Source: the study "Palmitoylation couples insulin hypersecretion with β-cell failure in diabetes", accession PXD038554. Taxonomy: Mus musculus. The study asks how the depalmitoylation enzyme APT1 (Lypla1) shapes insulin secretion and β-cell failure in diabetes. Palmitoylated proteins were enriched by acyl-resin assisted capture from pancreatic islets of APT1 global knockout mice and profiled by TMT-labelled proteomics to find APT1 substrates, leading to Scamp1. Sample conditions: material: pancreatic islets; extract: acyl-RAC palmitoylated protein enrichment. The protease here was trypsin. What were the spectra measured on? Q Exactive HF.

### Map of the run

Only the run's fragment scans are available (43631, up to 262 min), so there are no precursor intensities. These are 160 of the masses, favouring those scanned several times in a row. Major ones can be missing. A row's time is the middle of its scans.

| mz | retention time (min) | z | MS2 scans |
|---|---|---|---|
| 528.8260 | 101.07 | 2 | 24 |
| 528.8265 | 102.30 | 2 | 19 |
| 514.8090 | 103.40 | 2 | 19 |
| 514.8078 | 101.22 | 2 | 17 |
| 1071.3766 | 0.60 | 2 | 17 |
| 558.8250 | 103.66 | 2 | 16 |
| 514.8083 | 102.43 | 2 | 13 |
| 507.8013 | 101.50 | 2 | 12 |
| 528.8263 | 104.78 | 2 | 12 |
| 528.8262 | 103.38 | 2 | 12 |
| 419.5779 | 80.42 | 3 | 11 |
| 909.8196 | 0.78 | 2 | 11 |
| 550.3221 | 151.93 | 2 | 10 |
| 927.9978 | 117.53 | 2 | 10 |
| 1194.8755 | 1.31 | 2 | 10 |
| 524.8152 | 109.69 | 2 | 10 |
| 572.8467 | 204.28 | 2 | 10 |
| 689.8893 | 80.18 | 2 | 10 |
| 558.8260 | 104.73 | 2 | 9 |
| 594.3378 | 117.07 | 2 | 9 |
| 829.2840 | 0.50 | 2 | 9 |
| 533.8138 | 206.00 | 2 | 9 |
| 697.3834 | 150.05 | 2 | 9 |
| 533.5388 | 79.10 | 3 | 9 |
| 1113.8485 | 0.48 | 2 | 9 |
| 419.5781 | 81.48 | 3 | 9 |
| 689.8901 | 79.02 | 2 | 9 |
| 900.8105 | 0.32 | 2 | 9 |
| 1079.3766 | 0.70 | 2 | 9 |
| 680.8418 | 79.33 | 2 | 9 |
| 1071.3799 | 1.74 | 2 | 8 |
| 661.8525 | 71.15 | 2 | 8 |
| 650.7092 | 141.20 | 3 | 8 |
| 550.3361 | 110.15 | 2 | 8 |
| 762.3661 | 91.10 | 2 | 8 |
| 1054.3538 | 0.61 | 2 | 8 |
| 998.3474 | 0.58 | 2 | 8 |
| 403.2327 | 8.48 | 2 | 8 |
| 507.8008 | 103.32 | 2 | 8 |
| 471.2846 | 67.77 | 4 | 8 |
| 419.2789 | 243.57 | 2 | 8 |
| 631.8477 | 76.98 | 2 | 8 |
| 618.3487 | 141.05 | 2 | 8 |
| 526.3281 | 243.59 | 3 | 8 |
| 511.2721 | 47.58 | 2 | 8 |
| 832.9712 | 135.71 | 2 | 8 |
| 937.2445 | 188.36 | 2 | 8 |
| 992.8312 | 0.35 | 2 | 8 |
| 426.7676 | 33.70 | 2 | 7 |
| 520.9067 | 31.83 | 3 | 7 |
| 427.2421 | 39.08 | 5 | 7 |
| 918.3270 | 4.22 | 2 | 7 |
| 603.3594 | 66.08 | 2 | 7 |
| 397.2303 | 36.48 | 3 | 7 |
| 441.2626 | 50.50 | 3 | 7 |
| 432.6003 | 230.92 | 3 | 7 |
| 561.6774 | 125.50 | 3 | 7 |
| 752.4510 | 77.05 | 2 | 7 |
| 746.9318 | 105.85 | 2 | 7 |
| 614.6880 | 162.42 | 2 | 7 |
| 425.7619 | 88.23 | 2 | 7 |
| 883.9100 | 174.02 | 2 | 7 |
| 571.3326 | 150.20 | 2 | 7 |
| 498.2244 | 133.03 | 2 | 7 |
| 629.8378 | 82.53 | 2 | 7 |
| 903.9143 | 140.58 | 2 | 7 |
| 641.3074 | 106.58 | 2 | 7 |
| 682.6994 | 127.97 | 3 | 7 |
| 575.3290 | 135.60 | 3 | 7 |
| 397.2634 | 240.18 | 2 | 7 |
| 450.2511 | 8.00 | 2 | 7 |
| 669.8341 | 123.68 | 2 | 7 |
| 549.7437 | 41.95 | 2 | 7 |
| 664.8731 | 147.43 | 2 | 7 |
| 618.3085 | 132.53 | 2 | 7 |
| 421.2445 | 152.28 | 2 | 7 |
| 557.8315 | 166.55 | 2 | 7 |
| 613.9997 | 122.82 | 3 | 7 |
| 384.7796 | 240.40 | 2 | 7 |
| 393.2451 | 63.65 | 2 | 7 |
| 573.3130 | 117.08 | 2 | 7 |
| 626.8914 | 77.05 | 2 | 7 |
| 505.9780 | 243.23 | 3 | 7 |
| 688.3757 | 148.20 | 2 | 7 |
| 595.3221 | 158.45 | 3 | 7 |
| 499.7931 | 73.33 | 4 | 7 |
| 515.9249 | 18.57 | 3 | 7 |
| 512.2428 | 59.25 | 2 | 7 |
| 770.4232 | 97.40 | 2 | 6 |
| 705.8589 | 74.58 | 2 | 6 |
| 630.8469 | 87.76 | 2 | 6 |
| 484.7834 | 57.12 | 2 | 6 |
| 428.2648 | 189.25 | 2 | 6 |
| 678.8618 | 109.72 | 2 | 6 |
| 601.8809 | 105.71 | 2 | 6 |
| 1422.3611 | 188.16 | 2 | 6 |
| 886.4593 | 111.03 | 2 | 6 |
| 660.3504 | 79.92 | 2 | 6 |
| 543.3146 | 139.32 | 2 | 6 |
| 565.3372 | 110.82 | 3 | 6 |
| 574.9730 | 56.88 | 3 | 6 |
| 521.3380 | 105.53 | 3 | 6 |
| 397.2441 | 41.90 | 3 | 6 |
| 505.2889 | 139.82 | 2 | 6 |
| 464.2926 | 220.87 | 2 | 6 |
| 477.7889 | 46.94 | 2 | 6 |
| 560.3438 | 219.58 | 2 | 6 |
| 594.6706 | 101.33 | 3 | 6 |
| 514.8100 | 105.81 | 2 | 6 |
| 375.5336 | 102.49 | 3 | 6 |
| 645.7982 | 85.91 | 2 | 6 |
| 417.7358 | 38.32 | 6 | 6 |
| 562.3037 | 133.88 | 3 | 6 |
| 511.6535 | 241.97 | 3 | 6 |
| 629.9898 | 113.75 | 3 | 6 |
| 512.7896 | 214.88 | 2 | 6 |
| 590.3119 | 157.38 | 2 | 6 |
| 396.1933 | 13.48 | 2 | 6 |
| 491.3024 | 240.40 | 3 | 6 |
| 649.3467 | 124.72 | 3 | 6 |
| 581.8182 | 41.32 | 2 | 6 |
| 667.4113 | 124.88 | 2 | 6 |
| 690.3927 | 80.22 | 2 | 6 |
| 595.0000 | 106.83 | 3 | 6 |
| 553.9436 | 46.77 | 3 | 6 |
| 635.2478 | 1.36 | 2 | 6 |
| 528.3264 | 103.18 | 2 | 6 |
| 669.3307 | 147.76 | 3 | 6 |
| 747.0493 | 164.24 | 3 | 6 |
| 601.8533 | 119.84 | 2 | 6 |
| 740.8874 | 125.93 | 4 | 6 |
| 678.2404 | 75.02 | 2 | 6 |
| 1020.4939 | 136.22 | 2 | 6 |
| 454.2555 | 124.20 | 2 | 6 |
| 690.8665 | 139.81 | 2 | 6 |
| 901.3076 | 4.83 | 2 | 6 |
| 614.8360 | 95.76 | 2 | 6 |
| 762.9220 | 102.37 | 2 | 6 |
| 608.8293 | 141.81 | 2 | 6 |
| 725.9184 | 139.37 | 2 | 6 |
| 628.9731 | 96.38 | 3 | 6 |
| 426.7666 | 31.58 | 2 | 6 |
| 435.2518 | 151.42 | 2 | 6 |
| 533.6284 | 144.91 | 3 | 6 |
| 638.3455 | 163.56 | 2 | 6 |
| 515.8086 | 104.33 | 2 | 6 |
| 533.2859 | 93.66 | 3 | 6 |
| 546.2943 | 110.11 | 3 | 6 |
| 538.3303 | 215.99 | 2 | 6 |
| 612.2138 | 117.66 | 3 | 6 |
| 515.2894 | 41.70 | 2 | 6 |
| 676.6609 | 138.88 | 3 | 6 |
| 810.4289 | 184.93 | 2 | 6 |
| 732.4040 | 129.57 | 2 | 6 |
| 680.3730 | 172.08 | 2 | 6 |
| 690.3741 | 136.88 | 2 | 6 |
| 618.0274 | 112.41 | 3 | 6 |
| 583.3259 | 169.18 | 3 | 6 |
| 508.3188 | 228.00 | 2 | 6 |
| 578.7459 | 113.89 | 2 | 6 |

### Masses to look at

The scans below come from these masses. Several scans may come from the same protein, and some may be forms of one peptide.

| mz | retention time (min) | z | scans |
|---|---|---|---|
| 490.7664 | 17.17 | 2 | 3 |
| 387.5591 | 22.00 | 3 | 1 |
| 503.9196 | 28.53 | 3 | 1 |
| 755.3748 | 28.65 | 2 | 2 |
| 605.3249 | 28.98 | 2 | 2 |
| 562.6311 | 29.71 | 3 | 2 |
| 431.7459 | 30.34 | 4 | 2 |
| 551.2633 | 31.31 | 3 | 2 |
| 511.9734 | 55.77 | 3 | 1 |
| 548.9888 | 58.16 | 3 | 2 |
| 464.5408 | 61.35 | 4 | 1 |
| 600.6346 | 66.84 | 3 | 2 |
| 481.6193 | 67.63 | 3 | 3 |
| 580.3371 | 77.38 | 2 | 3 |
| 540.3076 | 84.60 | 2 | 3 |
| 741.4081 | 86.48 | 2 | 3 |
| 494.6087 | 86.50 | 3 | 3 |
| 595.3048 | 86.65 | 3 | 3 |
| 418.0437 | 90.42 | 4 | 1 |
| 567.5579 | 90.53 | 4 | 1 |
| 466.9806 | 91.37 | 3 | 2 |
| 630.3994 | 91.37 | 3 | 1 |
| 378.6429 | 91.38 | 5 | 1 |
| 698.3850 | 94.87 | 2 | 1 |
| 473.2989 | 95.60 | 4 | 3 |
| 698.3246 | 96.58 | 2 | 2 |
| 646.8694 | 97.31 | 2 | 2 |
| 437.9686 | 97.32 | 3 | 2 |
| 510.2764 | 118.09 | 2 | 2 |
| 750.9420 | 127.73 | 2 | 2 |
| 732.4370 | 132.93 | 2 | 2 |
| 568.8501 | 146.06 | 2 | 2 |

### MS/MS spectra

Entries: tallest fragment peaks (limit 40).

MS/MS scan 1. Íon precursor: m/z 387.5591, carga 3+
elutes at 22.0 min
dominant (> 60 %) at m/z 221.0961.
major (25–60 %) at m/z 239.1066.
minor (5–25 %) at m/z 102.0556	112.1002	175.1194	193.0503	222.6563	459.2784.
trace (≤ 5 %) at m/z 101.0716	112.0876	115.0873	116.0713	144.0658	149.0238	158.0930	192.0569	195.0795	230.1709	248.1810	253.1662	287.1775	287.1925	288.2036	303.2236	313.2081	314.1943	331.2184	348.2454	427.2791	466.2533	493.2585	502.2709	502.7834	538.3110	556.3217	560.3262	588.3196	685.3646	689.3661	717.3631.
Proposed peptides: {"[+229.1629]-TQEELRR": "99%"}
Protein: Desmoplakin (Dsp, E9Q557) (or a close relative)
Fragment matches: 175.1194 -> y1; 222.6563 -> y3++; 287.1775 -> y4++; 331.2184 -> b1; 459.2784 -> b2; 588.3196 -> b3; 717.3631 -> b4; 158.0930 -> y1-NH3; 313.2081 -> y2-H2O; 314.1943 -> y2-NH3; 427.2791 -> y3-NH3; 556.3217 -> y4-NH3; 685.3646 -> y5-NH3; 303.2236 -> a1; 560.3262 -> a3; 689.3661 -> a4; 101.0716 -> imm(Q); 102.0556 -> imm(E); 112.0876 -> imm(R-NH3); 230.1709 -> whole tag

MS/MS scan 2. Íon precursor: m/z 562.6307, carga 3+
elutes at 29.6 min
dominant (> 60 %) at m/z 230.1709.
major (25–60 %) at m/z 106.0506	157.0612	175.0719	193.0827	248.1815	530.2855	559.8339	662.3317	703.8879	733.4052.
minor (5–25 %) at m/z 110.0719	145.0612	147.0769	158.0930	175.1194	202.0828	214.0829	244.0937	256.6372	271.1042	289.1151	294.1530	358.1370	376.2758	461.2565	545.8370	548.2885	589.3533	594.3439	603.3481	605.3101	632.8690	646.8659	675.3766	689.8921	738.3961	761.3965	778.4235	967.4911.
Proposed peptides: {"[+229.1629]-GSSSGGVK[+229.1629]SSGGSSS": "99%"}
Fragment matches: 106.0506 -> y1; 193.0827 -> y2; 461.2565 -> b3; 548.2885 -> b4; 605.3101 -> b5; 662.3317 -> b6; 761.3965 -> b7; 559.8339 -> b8++; 603.3481 -> b9++; 646.8659 -> b10++; 675.3766 -> b11++; 703.8879 -> b12++; 175.0719 -> y2-H2O; 594.3439 -> b9-H2O++; 738.3961 -> b13-H2O++; 733.4052 -> a7; 145.0612 -> SG internal; 202.0828 -> SGG internal; 289.1151 -> SSGG internal; 589.3533 -> K[+229.1629]SSG internal; 230.1709 -> whole tag

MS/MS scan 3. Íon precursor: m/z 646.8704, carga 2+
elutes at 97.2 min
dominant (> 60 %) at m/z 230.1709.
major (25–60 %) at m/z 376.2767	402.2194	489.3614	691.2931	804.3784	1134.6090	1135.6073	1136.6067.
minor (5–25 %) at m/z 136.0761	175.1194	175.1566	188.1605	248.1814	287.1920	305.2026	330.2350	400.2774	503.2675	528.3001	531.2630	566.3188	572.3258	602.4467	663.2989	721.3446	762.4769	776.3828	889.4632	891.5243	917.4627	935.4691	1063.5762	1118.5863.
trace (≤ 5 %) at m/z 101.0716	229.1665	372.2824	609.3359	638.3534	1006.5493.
Proposed peptides: {"[+229.1629]-GDEC[+57.0215]ILK[+229.1629]": "99%"}
Protein: Desmoplakin (Dsp, E9Q557)
Fragment matches: 376.2767 -> y1; 489.3614 -> y2; 602.4467 -> y3; 762.4769 -> y4; 891.5243 -> y5; 1006.5493 -> y6; 287.1920 -> b1; 402.2194 -> b2; 531.2630 -> b3; 691.2931 -> b4; 804.3784 -> b5; 917.4627 -> b6; 503.2675 -> a3; 663.2989 -> a4; 776.3828 -> a5; 889.4632 -> a6; 638.3534 -> precursor-NH3++; 230.1709 -> whole tag

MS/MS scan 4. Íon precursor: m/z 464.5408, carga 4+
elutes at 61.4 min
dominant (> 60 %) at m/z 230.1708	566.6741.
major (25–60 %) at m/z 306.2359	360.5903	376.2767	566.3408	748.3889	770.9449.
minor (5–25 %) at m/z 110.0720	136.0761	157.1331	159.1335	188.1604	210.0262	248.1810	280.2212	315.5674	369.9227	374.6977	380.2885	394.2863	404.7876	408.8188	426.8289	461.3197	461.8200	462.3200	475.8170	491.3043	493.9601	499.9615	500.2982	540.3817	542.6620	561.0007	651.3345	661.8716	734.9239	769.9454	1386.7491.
Proposed peptides: {"[+229.1629]-K[+229.1629]K[+229.1629]YPC[+57.0215]DK[+229.1629]": "99%"}
Protein: Desmoplakin (Dsp, E9Q557)
Fragment matches: 376.2767 -> y1; 491.3043 -> y2; 651.3345 -> y3; 748.3889 -> y4; 374.6977 -> y4++; 315.5674 -> b2+++; 369.9227 -> b3+++; 493.9601 -> b6+++; 136.0761 -> imm(Y); 230.1708 -> whole tag

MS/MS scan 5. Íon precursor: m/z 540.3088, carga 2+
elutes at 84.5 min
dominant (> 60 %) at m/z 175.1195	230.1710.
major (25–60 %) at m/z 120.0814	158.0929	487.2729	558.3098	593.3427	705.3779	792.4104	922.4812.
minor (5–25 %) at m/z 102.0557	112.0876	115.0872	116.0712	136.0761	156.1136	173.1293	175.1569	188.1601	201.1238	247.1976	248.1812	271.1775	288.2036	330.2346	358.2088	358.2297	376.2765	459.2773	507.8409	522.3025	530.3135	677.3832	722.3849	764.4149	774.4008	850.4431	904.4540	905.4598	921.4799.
Proposed peptides: {"[+229.1629]-QEAFSIR": "99%"}
Protein: Desmoplakin (Dsp, E9Q557)
Fragment matches: 175.1195 -> y1; 288.2036 -> y2; 522.3025 -> y4; 593.3427 -> y5; 722.3849 -> y6; 358.2297 -> b1; 487.2729 -> b2; 558.3098 -> b3; 705.3779 -> b4; 792.4104 -> b5; 158.0929 -> y1-NH3; 271.1775 -> y2-NH3; 358.2088 -> y3-NH3; 774.4008 -> b5-H2O; 330.2346 -> a1; 459.2773 -> a2; 530.3135 -> a3; 677.3832 -> a4; 764.4149 -> a5; 173.1293 -> SI-CO internal; 201.1238 -> SI internal; 102.0557 -> imm(E); 112.0876 -> imm(R-NH3); 120.0814 -> imm(F); 230.1710 -> whole tag

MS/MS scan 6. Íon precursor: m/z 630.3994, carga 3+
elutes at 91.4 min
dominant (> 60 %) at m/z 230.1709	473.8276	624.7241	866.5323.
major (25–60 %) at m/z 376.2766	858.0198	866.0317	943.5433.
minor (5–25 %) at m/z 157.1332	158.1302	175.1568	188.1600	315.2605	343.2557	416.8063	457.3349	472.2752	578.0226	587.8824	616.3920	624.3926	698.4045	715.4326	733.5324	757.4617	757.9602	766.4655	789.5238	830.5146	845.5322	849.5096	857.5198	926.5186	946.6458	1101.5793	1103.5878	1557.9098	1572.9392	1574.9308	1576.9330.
Proposed peptides: {"[+229.1629]-LRSEIDNVK[+229.1629]K[+229.1629]": "99%"}
Fragment matches: 376.2766 -> y1; 733.5324 -> y2; 416.8063 -> y3++; 946.6458 -> y4; 473.8276 -> y4++; 587.8824 -> y6++; 343.2557 -> b1; 715.4326 -> b4; 943.5433 -> b6; 472.2752 -> b6++; 757.4617 -> b9++; 698.4045 -> b4-NH3; 926.5186 -> b6-NH3; 315.2605 -> a1; 624.3926 -> precursor-H2O+++; 624.7241 -> precursor-NH3+++; 230.1709 -> whole tag; 757.9602 -> b9++ isotope

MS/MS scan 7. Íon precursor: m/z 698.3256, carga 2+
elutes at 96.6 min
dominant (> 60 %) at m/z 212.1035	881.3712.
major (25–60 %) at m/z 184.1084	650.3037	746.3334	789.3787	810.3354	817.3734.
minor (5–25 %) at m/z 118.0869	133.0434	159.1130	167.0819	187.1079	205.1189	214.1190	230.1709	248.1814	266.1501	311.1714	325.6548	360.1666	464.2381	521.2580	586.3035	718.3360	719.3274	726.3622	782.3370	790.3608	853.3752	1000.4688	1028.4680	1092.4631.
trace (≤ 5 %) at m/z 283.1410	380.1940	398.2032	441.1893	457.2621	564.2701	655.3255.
Proposed peptides: {"[+229.1629]-M[+15.9949]SGEC[+57.0215]APNVSV": "99%"}
Fragment matches: 118.0869 -> y1; 205.1189 -> y2; 464.2381 -> b2; 521.2580 -> b3; 650.3037 -> b4; 810.3354 -> b5; 881.3712 -> b6; 1092.4631 -> b8; 187.1079 -> y2-H2O; 457.2621 -> b3-CH4SO; 586.3035 -> b4-CH4SO; 746.3334 -> b5-CH4SO; 817.3734 -> b6-CH4SO; 1028.4680 -> b8-CH4SO; 782.3370 -> a5; 853.3752 -> a6; 283.1410 -> APN internal; 311.1714 -> PNV internal; 398.2032 -> PNVS internal; 133.0434 -> imm(C(cam)); 230.1709 -> whole tag

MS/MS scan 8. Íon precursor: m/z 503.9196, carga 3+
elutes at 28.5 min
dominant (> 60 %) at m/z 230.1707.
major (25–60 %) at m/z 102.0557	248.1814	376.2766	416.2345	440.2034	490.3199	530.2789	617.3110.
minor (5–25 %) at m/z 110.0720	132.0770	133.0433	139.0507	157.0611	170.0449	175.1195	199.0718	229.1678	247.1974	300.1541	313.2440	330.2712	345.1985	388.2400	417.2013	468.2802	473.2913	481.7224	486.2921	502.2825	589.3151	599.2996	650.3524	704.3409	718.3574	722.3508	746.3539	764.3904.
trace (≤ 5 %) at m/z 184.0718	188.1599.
Proposed peptides: {"[+229.1629]-DANSENC[+57.0215]NK[+229.1629]": "99%"}
Protein: Desmoplakin (Dsp, E9Q557)
Fragment matches: 376.2766 -> y1; 490.3199 -> y2; 650.3524 -> y3; 764.3904 -> y4; 345.1985 -> b1; 416.2345 -> b2; 530.2789 -> b3; 617.3110 -> b4; 746.3539 -> b5; 473.2913 -> y2-NH3; 599.2996 -> b4-H2O; 388.2400 -> a2; 502.2825 -> a3; 589.3151 -> a4; 718.3574 -> a5; 102.0557 -> imm(E); 133.0433 -> imm(C(cam)); 230.1707 -> whole tag

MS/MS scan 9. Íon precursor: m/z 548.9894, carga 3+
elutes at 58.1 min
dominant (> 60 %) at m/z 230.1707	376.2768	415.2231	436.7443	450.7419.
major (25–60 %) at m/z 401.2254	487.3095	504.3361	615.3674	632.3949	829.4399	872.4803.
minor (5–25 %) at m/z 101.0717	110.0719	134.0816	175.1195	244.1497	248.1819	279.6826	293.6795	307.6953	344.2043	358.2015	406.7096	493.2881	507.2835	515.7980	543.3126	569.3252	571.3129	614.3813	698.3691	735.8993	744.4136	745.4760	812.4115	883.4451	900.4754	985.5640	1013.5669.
Proposed peptides: {"[+229.1629]-RAEENALQQK[+229.1629]": "99%"}
Protein: Desmoplakin (Dsp, E9Q557)
Fragment matches: 376.2768 -> y1; 504.3361 -> y2; 632.3949 -> y3; 745.4760 -> y4; 293.6795 -> b3++; 358.2015 -> b4++; 829.4399 -> b5; 415.2231 -> b5++; 900.4754 -> b6; 450.7419 -> b6++; 1013.5669 -> b7; 507.2835 -> b7++; 571.3129 -> b8++; 487.3095 -> y2-NH3; 614.3813 -> y3-H2O; 615.3674 -> y3-NH3; 569.3252 -> b3-NH3; 698.3691 -> b4-NH3; 812.4115 -> b5-NH3; 406.7096 -> b5-NH3++; 883.4451 -> b6-NH3; 872.4803 -> a6; 985.5640 -> a7; 543.3126 -> precursor-NH3+++; 101.0717 -> imm(Q); 230.1707 -> whole tag

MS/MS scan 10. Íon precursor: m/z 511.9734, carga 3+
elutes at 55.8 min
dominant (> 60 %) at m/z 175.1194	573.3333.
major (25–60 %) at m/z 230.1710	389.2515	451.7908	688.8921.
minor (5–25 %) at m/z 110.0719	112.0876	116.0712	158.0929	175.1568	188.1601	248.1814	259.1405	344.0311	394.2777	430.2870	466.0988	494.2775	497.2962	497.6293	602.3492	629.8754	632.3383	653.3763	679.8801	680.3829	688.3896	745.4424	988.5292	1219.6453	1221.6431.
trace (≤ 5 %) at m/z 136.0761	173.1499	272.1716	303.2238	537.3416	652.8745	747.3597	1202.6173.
Proposed peptides: {"[+229.1629]-TVK[+229.1629]DQDITR": "99%"}
Protein: Desmoplakin (Dsp, E9Q557)
Fragment matches: 175.1194 -> y1; 389.2515 -> y3; 632.3383 -> y5; 747.3597 -> y6; 602.3492 -> y8++; 430.2870 -> b2; 394.2777 -> b3++; 451.7908 -> b4++; 573.3333 -> b6++; 629.8754 -> b7++; 158.0929 -> y1-NH3; 259.1405 -> y2-NH3; 303.2238 -> a1; 112.0876 -> imm(R-NH3); 230.1710 -> whole tag

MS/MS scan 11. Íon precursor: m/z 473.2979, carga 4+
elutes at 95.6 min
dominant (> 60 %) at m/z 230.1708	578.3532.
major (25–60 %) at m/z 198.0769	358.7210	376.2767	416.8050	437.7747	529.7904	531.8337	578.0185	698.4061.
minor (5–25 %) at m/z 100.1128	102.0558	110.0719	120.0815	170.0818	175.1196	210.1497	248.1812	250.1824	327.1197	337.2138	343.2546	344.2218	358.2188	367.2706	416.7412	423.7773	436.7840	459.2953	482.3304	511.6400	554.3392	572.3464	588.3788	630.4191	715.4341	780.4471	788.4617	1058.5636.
Against scan 6, the neutral mass is about 0.99 Da heavier. The peaks in common include scan 6's b1, b4, y1 and y3++. Moved by the same mass, divided by the ion's charge: that scan's y6++ to 588.3788.
Proposed peptides: {"[+229.1629]-LRSEIDN[+0.9840]VK[+229.1629]K[+229.1629]": "99%"}
Fragment matches: 376.2767 -> y1; 367.2706 -> y2++; 416.8050 -> y3++; 531.8337 -> y5++; 588.3788 -> y6++; 343.2546 -> b1; 250.1824 -> b2++; 715.4341 -> b4; 358.2188 -> b4++; 1058.5636 -> b7; 529.7904 -> b7++; 482.3304 -> b2-NH3; 698.4061 -> b4-NH3; 102.0558 -> imm(E); 230.1708 -> whole tag

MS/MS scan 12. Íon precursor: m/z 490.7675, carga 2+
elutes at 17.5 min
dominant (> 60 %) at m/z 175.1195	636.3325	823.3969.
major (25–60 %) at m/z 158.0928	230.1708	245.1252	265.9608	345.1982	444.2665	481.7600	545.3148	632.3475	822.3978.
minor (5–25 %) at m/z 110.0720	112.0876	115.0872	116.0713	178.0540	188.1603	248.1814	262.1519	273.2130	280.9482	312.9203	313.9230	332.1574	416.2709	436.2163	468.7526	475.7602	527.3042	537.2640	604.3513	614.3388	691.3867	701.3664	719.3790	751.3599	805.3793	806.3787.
Proposed peptides: {"[+229.1629]-DVTSSSR": "99%"}
Fragment matches: 175.1195 -> y1; 262.1519 -> y2; 436.2163 -> y4; 537.2640 -> y5; 636.3325 -> y6; 345.1982 -> b1; 444.2665 -> b2; 545.3148 -> b3; 632.3475 -> b4; 719.3790 -> b5; 158.0928 -> y1-NH3; 245.1252 -> y2-NH3; 332.1574 -> y3-NH3; 527.3042 -> b3-H2O; 614.3388 -> b4-H2O; 701.3664 -> b5-H2O; 416.2709 -> a2; 604.3513 -> a4; 691.3867 -> a5; 481.7600 -> precursor-H2O++; 112.0876 -> imm(R-NH3); 230.1708 -> whole tag

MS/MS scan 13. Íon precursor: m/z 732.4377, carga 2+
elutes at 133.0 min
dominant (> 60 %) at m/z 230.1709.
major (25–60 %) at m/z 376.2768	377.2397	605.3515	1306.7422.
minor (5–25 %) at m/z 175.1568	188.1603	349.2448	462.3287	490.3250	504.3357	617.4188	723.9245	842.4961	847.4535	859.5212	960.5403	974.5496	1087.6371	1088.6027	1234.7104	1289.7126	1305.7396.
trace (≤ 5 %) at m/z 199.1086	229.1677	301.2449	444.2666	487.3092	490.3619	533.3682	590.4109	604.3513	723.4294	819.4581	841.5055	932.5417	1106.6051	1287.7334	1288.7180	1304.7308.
Proposed peptides: {"[+229.1629]-FLDQNLQK[+229.1629]": "99%"}
Protein: Desmoplakin (Dsp, E9Q557)
Fragment matches: 376.2768 -> y1; 504.3357 -> y2; 617.4188 -> y3; 859.5212 -> y5; 974.5496 -> y6; 1087.6371 -> y7; 377.2397 -> b1; 490.3250 -> b2; 605.3515 -> b3; 847.4535 -> b5; 960.5403 -> b6; 1088.6027 -> b7; 487.3092 -> y2-NH3; 842.4961 -> y5-NH3; 349.2448 -> a1; 462.3287 -> a2; 819.4581 -> a5; 932.5417 -> a6; 723.4294 -> precursor-H2O++; 723.9245 -> precursor-NH3++; 230.1709 -> whole tag

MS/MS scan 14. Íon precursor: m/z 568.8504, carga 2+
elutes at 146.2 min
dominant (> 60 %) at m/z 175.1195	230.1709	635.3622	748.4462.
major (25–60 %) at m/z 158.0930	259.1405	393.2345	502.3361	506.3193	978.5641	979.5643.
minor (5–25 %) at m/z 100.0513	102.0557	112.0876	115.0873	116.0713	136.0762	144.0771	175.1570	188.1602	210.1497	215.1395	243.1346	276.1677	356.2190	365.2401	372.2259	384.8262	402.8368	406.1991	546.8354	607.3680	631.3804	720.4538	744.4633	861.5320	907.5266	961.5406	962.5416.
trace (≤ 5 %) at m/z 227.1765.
Proposed peptides: {"[+229.1629]-YIELLTR": "99%"}
Protein: Desmoplakin (Dsp, E9Q557)
Fragment matches: 175.1195 -> y1; 276.1677 -> y2; 502.3361 -> y4; 631.3804 -> y5; 744.4633 -> y6; 393.2345 -> b1; 506.3193 -> b2; 635.3622 -> b3; 748.4462 -> b4; 861.5320 -> b5; 158.0930 -> y1-NH3; 259.1405 -> y2-NH3; 372.2259 -> y3-NH3; 365.2401 -> a1; 607.3680 -> a3; 720.4538 -> a4; 215.1395 -> LT internal; 227.1765 -> LL internal; 243.1346 -> IE internal; 356.2190 -> IEL internal; 102.0557 -> imm(E); 112.0876 -> imm(R-NH3); 136.0762 -> imm(Y); 230.1709 -> whole tag

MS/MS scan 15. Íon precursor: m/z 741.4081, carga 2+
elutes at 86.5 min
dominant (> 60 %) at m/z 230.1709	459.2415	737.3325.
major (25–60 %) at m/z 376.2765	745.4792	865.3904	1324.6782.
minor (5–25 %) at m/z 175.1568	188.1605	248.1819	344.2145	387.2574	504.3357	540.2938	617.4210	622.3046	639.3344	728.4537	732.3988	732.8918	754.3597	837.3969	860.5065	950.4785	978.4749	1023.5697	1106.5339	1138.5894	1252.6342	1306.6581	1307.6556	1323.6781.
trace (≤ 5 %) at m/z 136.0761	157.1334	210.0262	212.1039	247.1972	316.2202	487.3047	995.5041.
Proposed peptides: {"[+229.1629]-NDYDQLQK[+229.1629]": "99%"}
Protein: Desmoplakin (Dsp, E9Q557)
Fragment matches: 376.2765 -> y1; 504.3357 -> y2; 617.4210 -> y3; 745.4792 -> y4; 860.5065 -> y5; 1023.5697 -> y6; 1138.5894 -> y7; 344.2145 -> b1; 459.2415 -> b2; 622.3046 -> b3; 737.3325 -> b4; 865.3904 -> b5; 978.4749 -> b6; 1106.5339 -> b7; 487.3047 -> y2-NH3; 728.4537 -> y4-NH3; 316.2202 -> a1; 837.3969 -> a5; 950.4785 -> a6; 732.3988 -> precursor-H2O++; 732.8918 -> precursor-NH3++; 136.0761 -> imm(Y); 230.1709 -> whole tag

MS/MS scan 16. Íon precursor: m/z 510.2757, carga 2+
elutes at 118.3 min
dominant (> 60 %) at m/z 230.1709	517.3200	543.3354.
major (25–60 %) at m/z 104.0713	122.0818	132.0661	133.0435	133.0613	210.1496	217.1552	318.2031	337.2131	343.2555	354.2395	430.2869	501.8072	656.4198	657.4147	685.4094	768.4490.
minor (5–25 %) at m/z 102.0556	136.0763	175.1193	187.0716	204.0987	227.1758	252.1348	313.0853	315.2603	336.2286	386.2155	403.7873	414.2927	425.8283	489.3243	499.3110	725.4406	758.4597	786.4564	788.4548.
Proposed peptides: {"[+229.1629]-IAELC[+57.0215]AN": "99%"}
Protein: Desmoplakin (Dsp, E9Q557)
Fragment matches: 133.0613 -> y1; 204.0987 -> y2; 343.2555 -> b1; 414.2927 -> b2; 543.3354 -> b3; 656.4198 -> b4; 187.0716 -> y2-NH3; 315.2603 -> a1; 102.0556 -> imm(E); 133.0435 -> imm(C(cam)); 230.1709 -> whole tag

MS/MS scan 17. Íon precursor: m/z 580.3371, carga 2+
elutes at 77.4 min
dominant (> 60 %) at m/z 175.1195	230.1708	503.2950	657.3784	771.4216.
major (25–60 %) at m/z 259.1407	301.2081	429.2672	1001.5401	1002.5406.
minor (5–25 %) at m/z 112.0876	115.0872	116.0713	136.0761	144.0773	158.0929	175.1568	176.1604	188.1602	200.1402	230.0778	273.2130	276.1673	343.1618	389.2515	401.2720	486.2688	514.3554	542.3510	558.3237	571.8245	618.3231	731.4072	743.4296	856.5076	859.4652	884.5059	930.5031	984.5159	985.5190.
Proposed peptides: {"[+229.1629]-AQIDNLTR": "99%"}
Protein: Desmoplakin (Dsp, E9Q557)
Fragment matches: 175.1195 -> y1; 276.1673 -> y2; 389.2515 -> y3; 503.2950 -> y4; 618.3231 -> y5; 731.4072 -> y6; 859.4652 -> y7; 301.2081 -> b1; 429.2672 -> b2; 542.3510 -> b3; 657.3784 -> b4; 771.4216 -> b5; 884.5059 -> b6; 158.0929 -> y1-NH3; 259.1407 -> y2-NH3; 486.2688 -> y4-NH3; 273.2130 -> a1; 401.2720 -> a2; 514.3554 -> a3; 743.4296 -> a5; 856.5076 -> a6; 571.8245 -> precursor-NH3++; 230.0778 -> DN internal; 343.1618 -> IDN internal; 112.0876 -> imm(R-NH3); 230.1708 -> whole tag

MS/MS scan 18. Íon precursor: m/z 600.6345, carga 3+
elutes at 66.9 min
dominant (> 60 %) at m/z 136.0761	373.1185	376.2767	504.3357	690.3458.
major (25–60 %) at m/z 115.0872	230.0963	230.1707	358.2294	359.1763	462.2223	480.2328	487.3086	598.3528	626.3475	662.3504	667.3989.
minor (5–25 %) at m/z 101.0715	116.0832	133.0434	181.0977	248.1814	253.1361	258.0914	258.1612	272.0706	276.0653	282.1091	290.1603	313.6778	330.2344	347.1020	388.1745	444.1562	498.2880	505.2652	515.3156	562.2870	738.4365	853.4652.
Proposed peptides: {"[+229.1629]-QM[+15.9949]GQPC[+57.0215]DAYQK[+229.1629]": "99%"}
Protein: Desmoplakin (Dsp, E9Q557)
Fragment matches: 376.2767 -> y1; 504.3357 -> y2; 667.3989 -> y3; 738.4365 -> y4; 853.4652 -> y5; 358.2294 -> b1; 505.2652 -> b2; 562.2870 -> b3; 690.3458 -> b4; 487.3086 -> y2-NH3; 498.2880 -> b3-CH4SO; 626.3475 -> b4-CH4SO; 330.2344 -> a1; 662.3504 -> a4; 230.0963 -> PC[+57.0215]-CO internal; 258.0914 -> PC[+57.0215] internal; 276.0653 -> C[+57.0215]D internal; 347.1020 -> C[+57.0215]DA internal; 373.1185 -> PC[+57.0215]D internal; 444.1562 -> PC[+57.0215]DA internal; 101.0715 -> imm(Q); 133.0434 -> imm(C(cam)); 136.0761 -> imm(Y); 230.1707 -> whole tag

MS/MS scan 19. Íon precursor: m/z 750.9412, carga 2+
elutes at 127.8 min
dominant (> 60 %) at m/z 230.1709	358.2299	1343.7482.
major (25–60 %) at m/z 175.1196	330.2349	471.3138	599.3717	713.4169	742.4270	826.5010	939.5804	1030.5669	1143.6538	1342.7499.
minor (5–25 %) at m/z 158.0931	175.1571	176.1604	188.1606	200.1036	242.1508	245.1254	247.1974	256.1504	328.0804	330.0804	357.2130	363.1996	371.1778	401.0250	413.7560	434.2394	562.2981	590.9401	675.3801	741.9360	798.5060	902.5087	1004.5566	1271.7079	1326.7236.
Proposed peptides: {"[+229.1629]-QLQNIIQATSR": "99%"}
Protein: Desmoplakin (Dsp, E9Q557)
Fragment matches: 175.1196 -> y1; 363.1996 -> y3; 434.2394 -> y4; 562.2981 -> y5; 675.3801 -> y6; 902.5087 -> y8; 1030.5669 -> y9; 1143.6538 -> y10; 358.2299 -> b1; 471.3138 -> b2; 599.3717 -> b3; 713.4169 -> b4; 826.5010 -> b5; 939.5804 -> b6; 158.0931 -> y1-NH3; 245.1254 -> y2-NH3; 330.2349 -> a1; 798.5060 -> a5; 741.9360 -> precursor-H2O++; 742.4270 -> precursor-NH3++; 200.1036 -> QA internal; 242.1508 -> LQ internal; 230.1709 -> whole tag

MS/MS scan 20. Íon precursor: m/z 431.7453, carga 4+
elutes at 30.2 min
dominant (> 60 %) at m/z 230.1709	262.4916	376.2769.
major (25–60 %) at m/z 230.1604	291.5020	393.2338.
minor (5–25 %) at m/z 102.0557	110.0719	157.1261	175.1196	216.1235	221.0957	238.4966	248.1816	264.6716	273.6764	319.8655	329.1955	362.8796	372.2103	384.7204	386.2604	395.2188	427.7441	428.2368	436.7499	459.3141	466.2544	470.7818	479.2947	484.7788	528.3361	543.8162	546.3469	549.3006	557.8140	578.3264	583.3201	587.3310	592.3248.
Proposed peptides: {"[+229.1629]-RRQDSLESM[+15.9949]K[+229.1629]": "95%"}
Protein: Desmoplakin (Dsp, E9Q557)
Fragment matches: 376.2769 -> y1; 393.2338 -> b4++; 262.4916 -> b4+++; 436.7499 -> b5++; 291.5020 -> b5+++; 329.1955 -> b6+++; 557.8140 -> b7++; 372.2103 -> b7+++; 459.3141 -> y2-CH4SO; 546.3469 -> y3-CH4SO; 384.7204 -> b4-NH3++; 427.7441 -> b5-H2O++; 428.2368 -> b5-NH3++; 484.7788 -> b6-NH3++; 549.3006 -> b7-NH3++; 102.0557 -> imm(E); 230.1709 -> whole tag

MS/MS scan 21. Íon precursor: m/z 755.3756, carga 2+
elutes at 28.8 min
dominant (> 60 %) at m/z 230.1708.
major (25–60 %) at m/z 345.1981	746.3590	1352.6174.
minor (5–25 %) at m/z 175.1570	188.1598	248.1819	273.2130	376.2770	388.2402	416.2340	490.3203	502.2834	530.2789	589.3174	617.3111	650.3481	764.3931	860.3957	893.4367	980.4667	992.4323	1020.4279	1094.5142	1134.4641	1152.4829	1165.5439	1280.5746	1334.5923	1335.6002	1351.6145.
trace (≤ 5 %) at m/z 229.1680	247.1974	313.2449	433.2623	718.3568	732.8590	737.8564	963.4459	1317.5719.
Same neutral mass as scan 8, in a different charge state and at about the same time. The peaks in common include scan 8's b2, b3, b4, b5, y1, y2, y3 and y4.
Proposed peptides: {"[+229.1629]-DANSENC[+57.0215]NK[+229.1629]": "99%"}
Protein: Desmoplakin (Dsp, E9Q557)
Fragment matches: 376.2770 -> y1; 490.3203 -> y2; 650.3481 -> y3; 764.3931 -> y4; 893.4367 -> y5; 980.4667 -> y6; 1094.5142 -> y7; 1165.5439 -> y8; 345.1981 -> b1; 416.2340 -> b2; 530.2789 -> b3; 617.3111 -> b4; 746.3590 -> b5; 860.3957 -> b6; 1020.4279 -> b7; 1134.4641 -> b8; 963.4459 -> y6-NH3; 388.2402 -> a2; 502.2834 -> a3; 589.3174 -> a4; 718.3568 -> a5; 992.4323 -> a7; 230.1708 -> whole tag

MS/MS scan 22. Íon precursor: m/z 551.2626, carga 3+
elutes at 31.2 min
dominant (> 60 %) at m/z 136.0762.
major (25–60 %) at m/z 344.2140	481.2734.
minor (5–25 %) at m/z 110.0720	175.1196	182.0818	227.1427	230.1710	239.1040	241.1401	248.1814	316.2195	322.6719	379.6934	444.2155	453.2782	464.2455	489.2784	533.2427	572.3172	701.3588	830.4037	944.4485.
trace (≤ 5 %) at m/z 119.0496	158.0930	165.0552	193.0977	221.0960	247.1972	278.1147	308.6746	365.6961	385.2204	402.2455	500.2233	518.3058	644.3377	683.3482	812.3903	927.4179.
Proposed peptides: {"[+229.1629]-NHYNEEM[+15.9949]SNLR": "99%"}
Protein: Desmoplakin (Dsp, E9Q557)
Fragment matches: 175.1196 -> y1; 402.2455 -> y3; 489.2784 -> y4; 344.2140 -> b1; 481.2734 -> b2; 241.1401 -> b2++; 644.3377 -> b3; 322.6719 -> b3++; 379.6934 -> b4++; 444.2155 -> b5++; 158.0930 -> y1-NH3; 385.2204 -> y3-NH3; 572.3172 -> y5-CH4SO; 701.3588 -> y6-CH4SO; 830.4037 -> y7-CH4SO; 944.4485 -> y8-CH4SO; 464.2455 -> b2-NH3; 500.2233 -> b6-NH3++; 316.2195 -> a1; 453.2782 -> a2; 278.1147 -> YN internal; 110.0720 -> imm(H); 136.0762 -> imm(Y); 230.1710 -> whole tag

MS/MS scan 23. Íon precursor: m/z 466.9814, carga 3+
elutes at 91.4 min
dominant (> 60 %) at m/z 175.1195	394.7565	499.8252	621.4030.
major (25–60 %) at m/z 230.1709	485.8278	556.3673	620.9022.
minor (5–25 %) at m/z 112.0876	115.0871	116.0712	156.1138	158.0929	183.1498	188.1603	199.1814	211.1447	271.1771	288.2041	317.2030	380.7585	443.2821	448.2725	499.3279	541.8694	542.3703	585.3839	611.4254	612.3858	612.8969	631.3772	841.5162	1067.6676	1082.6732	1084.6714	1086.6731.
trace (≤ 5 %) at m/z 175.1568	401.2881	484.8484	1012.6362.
Proposed peptides: {"[+229.1629]-SNK[+229.1629]PIILR": "99%"}
Protein: Desmoplakin (Dsp, E9Q557)
Fragment matches: 175.1195 -> y1; 288.2041 -> y2; 401.2881 -> y3; 611.4254 -> y5; 484.8484 -> y6++; 541.8694 -> y7++; 317.2030 -> b1; 394.7565 -> b3++; 443.2821 -> b4++; 499.8252 -> b5++; 556.3673 -> b6++; 158.0929 -> y1-NH3; 271.1771 -> y2-NH3; 183.1498 -> PI-CO internal; 211.1447 -> PI internal; 112.0876 -> imm(R-NH3); 230.1709 -> whole tag

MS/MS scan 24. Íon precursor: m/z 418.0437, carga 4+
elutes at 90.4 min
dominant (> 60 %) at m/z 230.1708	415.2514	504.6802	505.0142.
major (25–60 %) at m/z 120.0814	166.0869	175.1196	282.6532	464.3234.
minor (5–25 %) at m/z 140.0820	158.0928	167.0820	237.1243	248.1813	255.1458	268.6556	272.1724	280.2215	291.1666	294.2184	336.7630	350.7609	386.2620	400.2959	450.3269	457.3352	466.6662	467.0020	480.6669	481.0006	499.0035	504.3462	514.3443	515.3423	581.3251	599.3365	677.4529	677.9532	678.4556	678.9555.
Proposed peptides: {"[+229.1629]-K[+229.1629]IVQLK[+229.1629]PR": "99%"}
Protein: Desmoplakin (Dsp, E9Q557)
Fragment matches: 175.1196 -> y1; 272.1724 -> y2; 294.2184 -> b1++; 350.7609 -> b2++; 400.2959 -> b3++; 464.3234 -> b4++; 466.6662 -> b6+++; 158.0928 -> y1-NH3; 255.1458 -> y2-NH3; 230.1708 -> whole tag; 467.0020 -> b6+++ isotope

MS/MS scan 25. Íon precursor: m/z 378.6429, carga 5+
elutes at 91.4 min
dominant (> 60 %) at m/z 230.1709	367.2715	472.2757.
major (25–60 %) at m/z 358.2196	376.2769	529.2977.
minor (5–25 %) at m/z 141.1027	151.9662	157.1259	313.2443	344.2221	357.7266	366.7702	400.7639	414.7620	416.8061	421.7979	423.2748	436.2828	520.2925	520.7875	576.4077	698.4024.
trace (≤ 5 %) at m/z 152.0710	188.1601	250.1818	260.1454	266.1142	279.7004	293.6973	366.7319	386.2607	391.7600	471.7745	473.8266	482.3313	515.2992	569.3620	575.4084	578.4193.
The same neutral mass as scan 6, in a different charge state and at about the same time. The peaks in common include that scan's b6++, y1, y3++ and y4++.
Proposed peptides: {"[+229.1629]-LRSEIDNVK[+229.1629]K[+229.1629]": "99%"}
Fragment matches: 376.2769 -> y1; 367.2715 -> y2++; 416.8061 -> y3++; 473.8266 -> y4++; 250.1818 -> b2++; 293.6973 -> b3++; 358.2196 -> b4++; 414.7620 -> b5++; 472.2757 -> b6++; 529.2977 -> b7++; 482.3313 -> b2-NH3; 569.3620 -> b3-NH3; 698.4024 -> b4-NH3; 520.2925 -> b7-H2O++; 520.7875 -> b7-NH3++; 230.1709 -> whole tag

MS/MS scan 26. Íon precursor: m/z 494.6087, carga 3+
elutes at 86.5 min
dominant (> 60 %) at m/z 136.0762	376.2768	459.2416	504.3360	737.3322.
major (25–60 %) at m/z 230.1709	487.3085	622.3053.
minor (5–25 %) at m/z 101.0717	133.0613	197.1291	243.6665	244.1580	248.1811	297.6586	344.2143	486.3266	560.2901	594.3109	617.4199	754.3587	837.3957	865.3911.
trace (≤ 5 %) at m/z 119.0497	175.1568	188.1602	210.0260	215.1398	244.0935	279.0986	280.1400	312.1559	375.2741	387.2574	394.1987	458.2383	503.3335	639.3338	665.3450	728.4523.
Same neutral mass as scan 15, in a different charge state and at about the same time. The peaks in common include scan 15's b1, b2, b3, b4, b5, y1, y2 and y3.
Proposed peptides: {"[+229.1629]-NDYDQLQK[+229.1629]": "99%"}
Protein: Desmoplakin (Dsp, E9Q557)
Fragment matches: 376.2768 -> y1; 504.3360 -> y2; 617.4199 -> y3; 344.2143 -> b1; 459.2416 -> b2; 622.3053 -> b3; 737.3322 -> b4; 865.3911 -> b5; 486.3266 -> y2-H2O; 487.3085 -> y2-NH3; 244.1580 -> y2-NH3++; 728.4523 -> y4-NH3; 594.3109 -> a3; 837.3957 -> a5; 244.0935 -> DQ internal; 279.0986 -> DY internal; 101.0717 -> imm(Q); 136.0762 -> imm(Y); 230.1709 -> whole tag

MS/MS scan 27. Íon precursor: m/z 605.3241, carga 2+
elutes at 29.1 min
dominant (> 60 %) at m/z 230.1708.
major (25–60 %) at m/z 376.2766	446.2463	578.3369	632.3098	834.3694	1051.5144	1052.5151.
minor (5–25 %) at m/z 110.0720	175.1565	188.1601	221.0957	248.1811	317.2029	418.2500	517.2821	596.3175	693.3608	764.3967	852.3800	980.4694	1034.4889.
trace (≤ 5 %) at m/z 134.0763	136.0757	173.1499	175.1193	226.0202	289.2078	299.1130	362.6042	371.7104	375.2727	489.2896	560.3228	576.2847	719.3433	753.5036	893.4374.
Proposed peptides: {"[+229.1629]-SEADSDK[+229.1629]": "99%"}
Protein: Desmoplakin (Dsp, E9Q557)
Fragment matches: 376.2766 -> y1; 578.3369 -> y3; 693.3608 -> y4; 764.3967 -> y5; 893.4374 -> y6; 317.2029 -> b1; 446.2463 -> b2; 517.2821 -> b3; 632.3098 -> b4; 719.3433 -> b5; 834.3694 -> b6; 560.3228 -> y3-H2O; 289.2078 -> a1; 418.2500 -> a2; 489.2896 -> a3; 596.3175 -> precursor-H2O++; 230.1708 -> whole tag

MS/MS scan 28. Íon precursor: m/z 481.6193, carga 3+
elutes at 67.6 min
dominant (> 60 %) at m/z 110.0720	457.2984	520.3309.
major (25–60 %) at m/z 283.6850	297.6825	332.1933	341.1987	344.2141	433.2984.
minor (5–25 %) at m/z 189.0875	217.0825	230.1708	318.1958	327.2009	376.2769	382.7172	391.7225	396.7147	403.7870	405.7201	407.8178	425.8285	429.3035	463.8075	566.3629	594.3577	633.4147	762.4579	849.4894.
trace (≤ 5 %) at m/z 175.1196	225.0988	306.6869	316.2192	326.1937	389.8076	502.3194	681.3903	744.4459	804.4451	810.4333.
Proposed peptides: {"[+229.1629]-NLHSEISGK[+229.1629]": "99%"}
Protein: Desmoplakin (Dsp, E9Q557)
Fragment matches: 376.2769 -> y1; 433.2984 -> y2; 520.3309 -> y3; 633.4147 -> y4; 762.4579 -> y5; 849.4894 -> y6; 344.2141 -> b1; 457.2984 -> b2; 594.3577 -> b3; 297.6825 -> b3++; 681.3903 -> b4; 341.1987 -> b4++; 810.4333 -> b5; 405.7201 -> b5++; 502.3194 -> y3-H2O; 744.4459 -> y5-H2O; 332.1933 -> b4-H2O++; 396.7147 -> b5-H2O++; 316.2192 -> a1; 429.3035 -> a2; 566.3629 -> a3; 189.0875 -> SE-CO internal; 217.0825 -> SE internal; 225.0988 -> HS internal; 110.0720 -> imm(H); 230.1708 -> whole tag

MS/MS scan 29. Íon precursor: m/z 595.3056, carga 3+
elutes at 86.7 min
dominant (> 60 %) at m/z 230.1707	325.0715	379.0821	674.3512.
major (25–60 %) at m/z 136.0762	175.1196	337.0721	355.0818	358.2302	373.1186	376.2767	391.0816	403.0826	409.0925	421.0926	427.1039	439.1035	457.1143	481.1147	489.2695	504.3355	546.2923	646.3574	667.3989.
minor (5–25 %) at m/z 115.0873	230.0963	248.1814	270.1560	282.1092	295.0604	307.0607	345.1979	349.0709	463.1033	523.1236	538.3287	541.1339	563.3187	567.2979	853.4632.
Compared with scan 18, this peptide measures about 15.99 Da lighter. Shared peaks include scan 18's b1, y1, y2, y3 and y5. Moved by the same mass: that scan's b2 to 489.2695, b3 to 546.2923, b4 to 674.3512.
Proposed peptides: {"[+229.1629]-QMGQPC[+57.0215]DAYQK[+229.1629]": "99%"}
Protein: Desmoplakin (Dsp, E9Q557)
Fragment matches: 376.2767 -> y1; 504.3355 -> y2; 667.3989 -> y3; 853.4632 -> y5; 358.2302 -> b1; 489.2695 -> b2; 546.2923 -> b3; 674.3512 -> b4; 646.3574 -> a4; 373.1186 -> PC[+57.0215]D internal; 136.0762 -> imm(Y); 230.1707 -> whole tag

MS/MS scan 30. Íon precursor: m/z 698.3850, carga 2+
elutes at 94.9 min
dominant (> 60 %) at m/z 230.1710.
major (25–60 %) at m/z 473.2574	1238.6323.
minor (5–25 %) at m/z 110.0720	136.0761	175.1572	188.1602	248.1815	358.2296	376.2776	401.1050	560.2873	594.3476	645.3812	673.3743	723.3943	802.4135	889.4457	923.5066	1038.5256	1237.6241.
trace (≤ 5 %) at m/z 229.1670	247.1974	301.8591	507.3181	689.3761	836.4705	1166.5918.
Proposed peptides: {"[+229.1629]-QDSLESMK[+229.1629]": "99%"}
Protein: Desmoplakin (Dsp, E9Q557)
Fragment matches: 376.2776 -> y1; 507.3181 -> y2; 594.3476 -> y3; 723.3943 -> y4; 836.4705 -> y5; 923.5066 -> y6; 1038.5256 -> y7; 358.2296 -> b1; 473.2574 -> b2; 560.2873 -> b3; 673.3743 -> b4; 802.4135 -> b5; 889.4457 -> b6; 645.3812 -> a4; 689.3761 -> precursor-H2O++; 230.1710 -> whole tag

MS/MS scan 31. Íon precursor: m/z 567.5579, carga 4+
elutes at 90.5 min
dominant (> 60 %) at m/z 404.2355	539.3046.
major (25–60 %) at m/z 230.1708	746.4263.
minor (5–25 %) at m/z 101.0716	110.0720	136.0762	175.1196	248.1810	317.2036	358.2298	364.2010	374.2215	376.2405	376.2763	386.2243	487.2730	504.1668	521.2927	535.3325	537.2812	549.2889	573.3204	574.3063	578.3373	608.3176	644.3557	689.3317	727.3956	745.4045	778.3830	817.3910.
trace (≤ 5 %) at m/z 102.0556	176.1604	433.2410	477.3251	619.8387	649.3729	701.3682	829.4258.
Proposed peptides: {"[+229.1629]-QESDQLVLNQHPASDK[+229.1629]": "99%"}
Protein: Desmoplakin (Dsp, E9Q557)
Fragment matches: 376.2763 -> y1; 578.3373 -> y3; 649.3729 -> y4; 746.4263 -> y5; 619.8387 -> y9++; 358.2298 -> b1; 487.2730 -> b2; 574.3063 -> b3; 689.3317 -> b4; 817.3910 -> b5; 433.2410 -> y6-H2O++; 101.0716 -> imm(Q); 102.0556 -> imm(E); 110.0720 -> imm(H); 230.1708 -> whole tag

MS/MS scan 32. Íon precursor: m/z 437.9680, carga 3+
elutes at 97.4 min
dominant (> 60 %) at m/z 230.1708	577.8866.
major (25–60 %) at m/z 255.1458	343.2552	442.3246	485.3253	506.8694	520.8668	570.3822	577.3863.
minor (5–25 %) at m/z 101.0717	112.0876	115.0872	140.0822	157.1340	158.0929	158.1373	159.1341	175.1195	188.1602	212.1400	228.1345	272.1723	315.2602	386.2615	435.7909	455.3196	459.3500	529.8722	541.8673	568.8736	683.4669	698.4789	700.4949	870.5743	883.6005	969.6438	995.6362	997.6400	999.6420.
Proposed peptides: {"[+229.1629]-IVQLK[+229.1629]PR": "99%"}
Protein: Desmoplakin (Dsp, E9Q557) (or a close relative)
Fragment matches: 175.1195 -> y1; 272.1723 -> y2; 870.5743 -> y5; 435.7909 -> y5++; 969.6438 -> y6; 485.3253 -> y6++; 343.2552 -> b1; 442.3246 -> b2; 570.3822 -> b3; 683.4669 -> b4; 520.8668 -> b5++; 158.0929 -> y1-NH3; 255.1458 -> y2-NH3; 315.2602 -> a1; 228.1345 -> VQ internal; 455.3196 -> K[+229.1629]P internal; 698.4789 -> VQLK[+229.1629] internal; 101.0717 -> imm(Q); 112.0876 -> imm(R-NH3); 230.1708 -> whole tag

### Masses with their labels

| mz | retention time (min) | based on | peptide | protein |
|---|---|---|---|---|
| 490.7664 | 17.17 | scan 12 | [+229.1629]-DVTSSSR | - |
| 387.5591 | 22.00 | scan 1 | [+229.1629]-TQEELRR | Dsp (or a close relative) |
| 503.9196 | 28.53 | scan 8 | [+229.1629]-DANSENC[+57.0215]NK[+229.1629] | Dsp |
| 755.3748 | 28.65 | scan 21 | [+229.1629]-DANSENC[+57.0215]NK[+229.1629] | Dsp |
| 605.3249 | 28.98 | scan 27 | [+229.1629]-SEADSDK[+229.1629] | Dsp |
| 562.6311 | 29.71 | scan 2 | [+229.1629]-GSSSGGVK[+229.1629]SSGGSSS | - |
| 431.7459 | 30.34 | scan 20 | [+229.1629]-RRQDSLESM[+15.9949]K[+229.1629] | Dsp |
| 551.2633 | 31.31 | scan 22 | [+229.1629]-NHYNEEM[+15.9949]SNLR | Dsp |
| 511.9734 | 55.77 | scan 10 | [+229.1629]-TVK[+229.1629]DQDITR | Dsp |
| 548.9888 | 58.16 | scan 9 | [+229.1629]-RAEENALQQK[+229.1629] | Dsp |
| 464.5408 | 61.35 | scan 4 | [+229.1629]-K[+229.1629]K[+229.1629]YPC[+57.0215]DK[+229.1629] | Dsp |
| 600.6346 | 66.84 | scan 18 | [+229.1629]-QM[+15.9949]GQPC[+57.0215]DAYQK[+229.1629] | Dsp |
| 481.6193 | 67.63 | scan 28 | [+229.1629]-NLHSEISGK[+229.1629] | Dsp |
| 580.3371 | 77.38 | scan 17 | [+229.1629]-AQIDNLTR | Dsp |
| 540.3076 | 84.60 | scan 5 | [+229.1629]-QEAFSIR | Dsp |
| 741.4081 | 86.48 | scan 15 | [+229.1629]-NDYDQLQK[+229.1629] | Dsp |
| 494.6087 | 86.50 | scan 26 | [+229.1629]-NDYDQLQK[+229.1629] | Dsp |
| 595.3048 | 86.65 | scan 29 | [+229.1629]-QMGQPC[+57.0215]DAYQK[+229.1629] | Dsp |
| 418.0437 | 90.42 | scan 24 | [+229.1629]-K[+229.1629]IVQLK[+229.1629]PR | Dsp |
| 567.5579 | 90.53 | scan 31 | [+229.1629]-QESDQLVLNQHPASDK[+229.1629] | Dsp |
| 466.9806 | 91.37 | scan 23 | [+229.1629]-SNK[+229.1629]PIILR | Dsp |
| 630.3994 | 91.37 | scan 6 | [+229.1629]-LRSEIDNVK[+229.1629]K[+229.1629] | - |
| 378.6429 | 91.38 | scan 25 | [+229.1629]-LRSEIDNVK[+229.1629]K[+229.1629] | - |
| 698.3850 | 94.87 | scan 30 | [+229.1629]-QDSLESMK[+229.1629] | Dsp |
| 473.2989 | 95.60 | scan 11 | [+229.1629]-LRSEIDN[+0.9840]VK[+229.1629]K[+229.1629] | - |
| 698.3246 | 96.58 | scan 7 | [+229.1629]-M[+15.9949]SGEC[+57.0215]APNVSV | - |
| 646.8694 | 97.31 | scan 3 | [+229.1629]-GDEC[+57.0215]ILK[+229.1629] | Dsp |
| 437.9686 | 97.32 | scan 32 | [+229.1629]-IVQLK[+229.1629]PR | Dsp (or a close relative) |
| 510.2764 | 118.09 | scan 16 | [+229.1629]-IAELC[+57.0215]AN | Dsp |
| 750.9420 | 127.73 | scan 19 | [+229.1629]-QLQNIIQATSR | Dsp |
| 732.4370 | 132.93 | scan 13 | [+229.1629]-FLDQNLQK[+229.1629] | Dsp |
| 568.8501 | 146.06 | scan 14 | [+229.1629]-YIELLTR | Dsp |

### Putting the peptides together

- Scans 1, 3, 4, 5, 8, 9, 10, 13, 14, 15, 16, 17, 18, 19, 20, 21, 22, 23, 24, 26, 27, 28, 29, 30, 31 and 32: 23 peptides of Desmoplakin (Dsp, E9Q557). These scans cover residues 142-152, 283-293, 321-327, 343-358, 413-419, 456-463, 469-476, 491-497, 919-928, 944-952, 962-968, 1015-1021, 1058-1066, 1069-1076, 1149-1156, 1209-1219, 1281-1290, 1405-1412, 1562-1570, 1662-1668 and 1751-1757 of its 2883 residues. 2 of the peptides could also come from a close relative.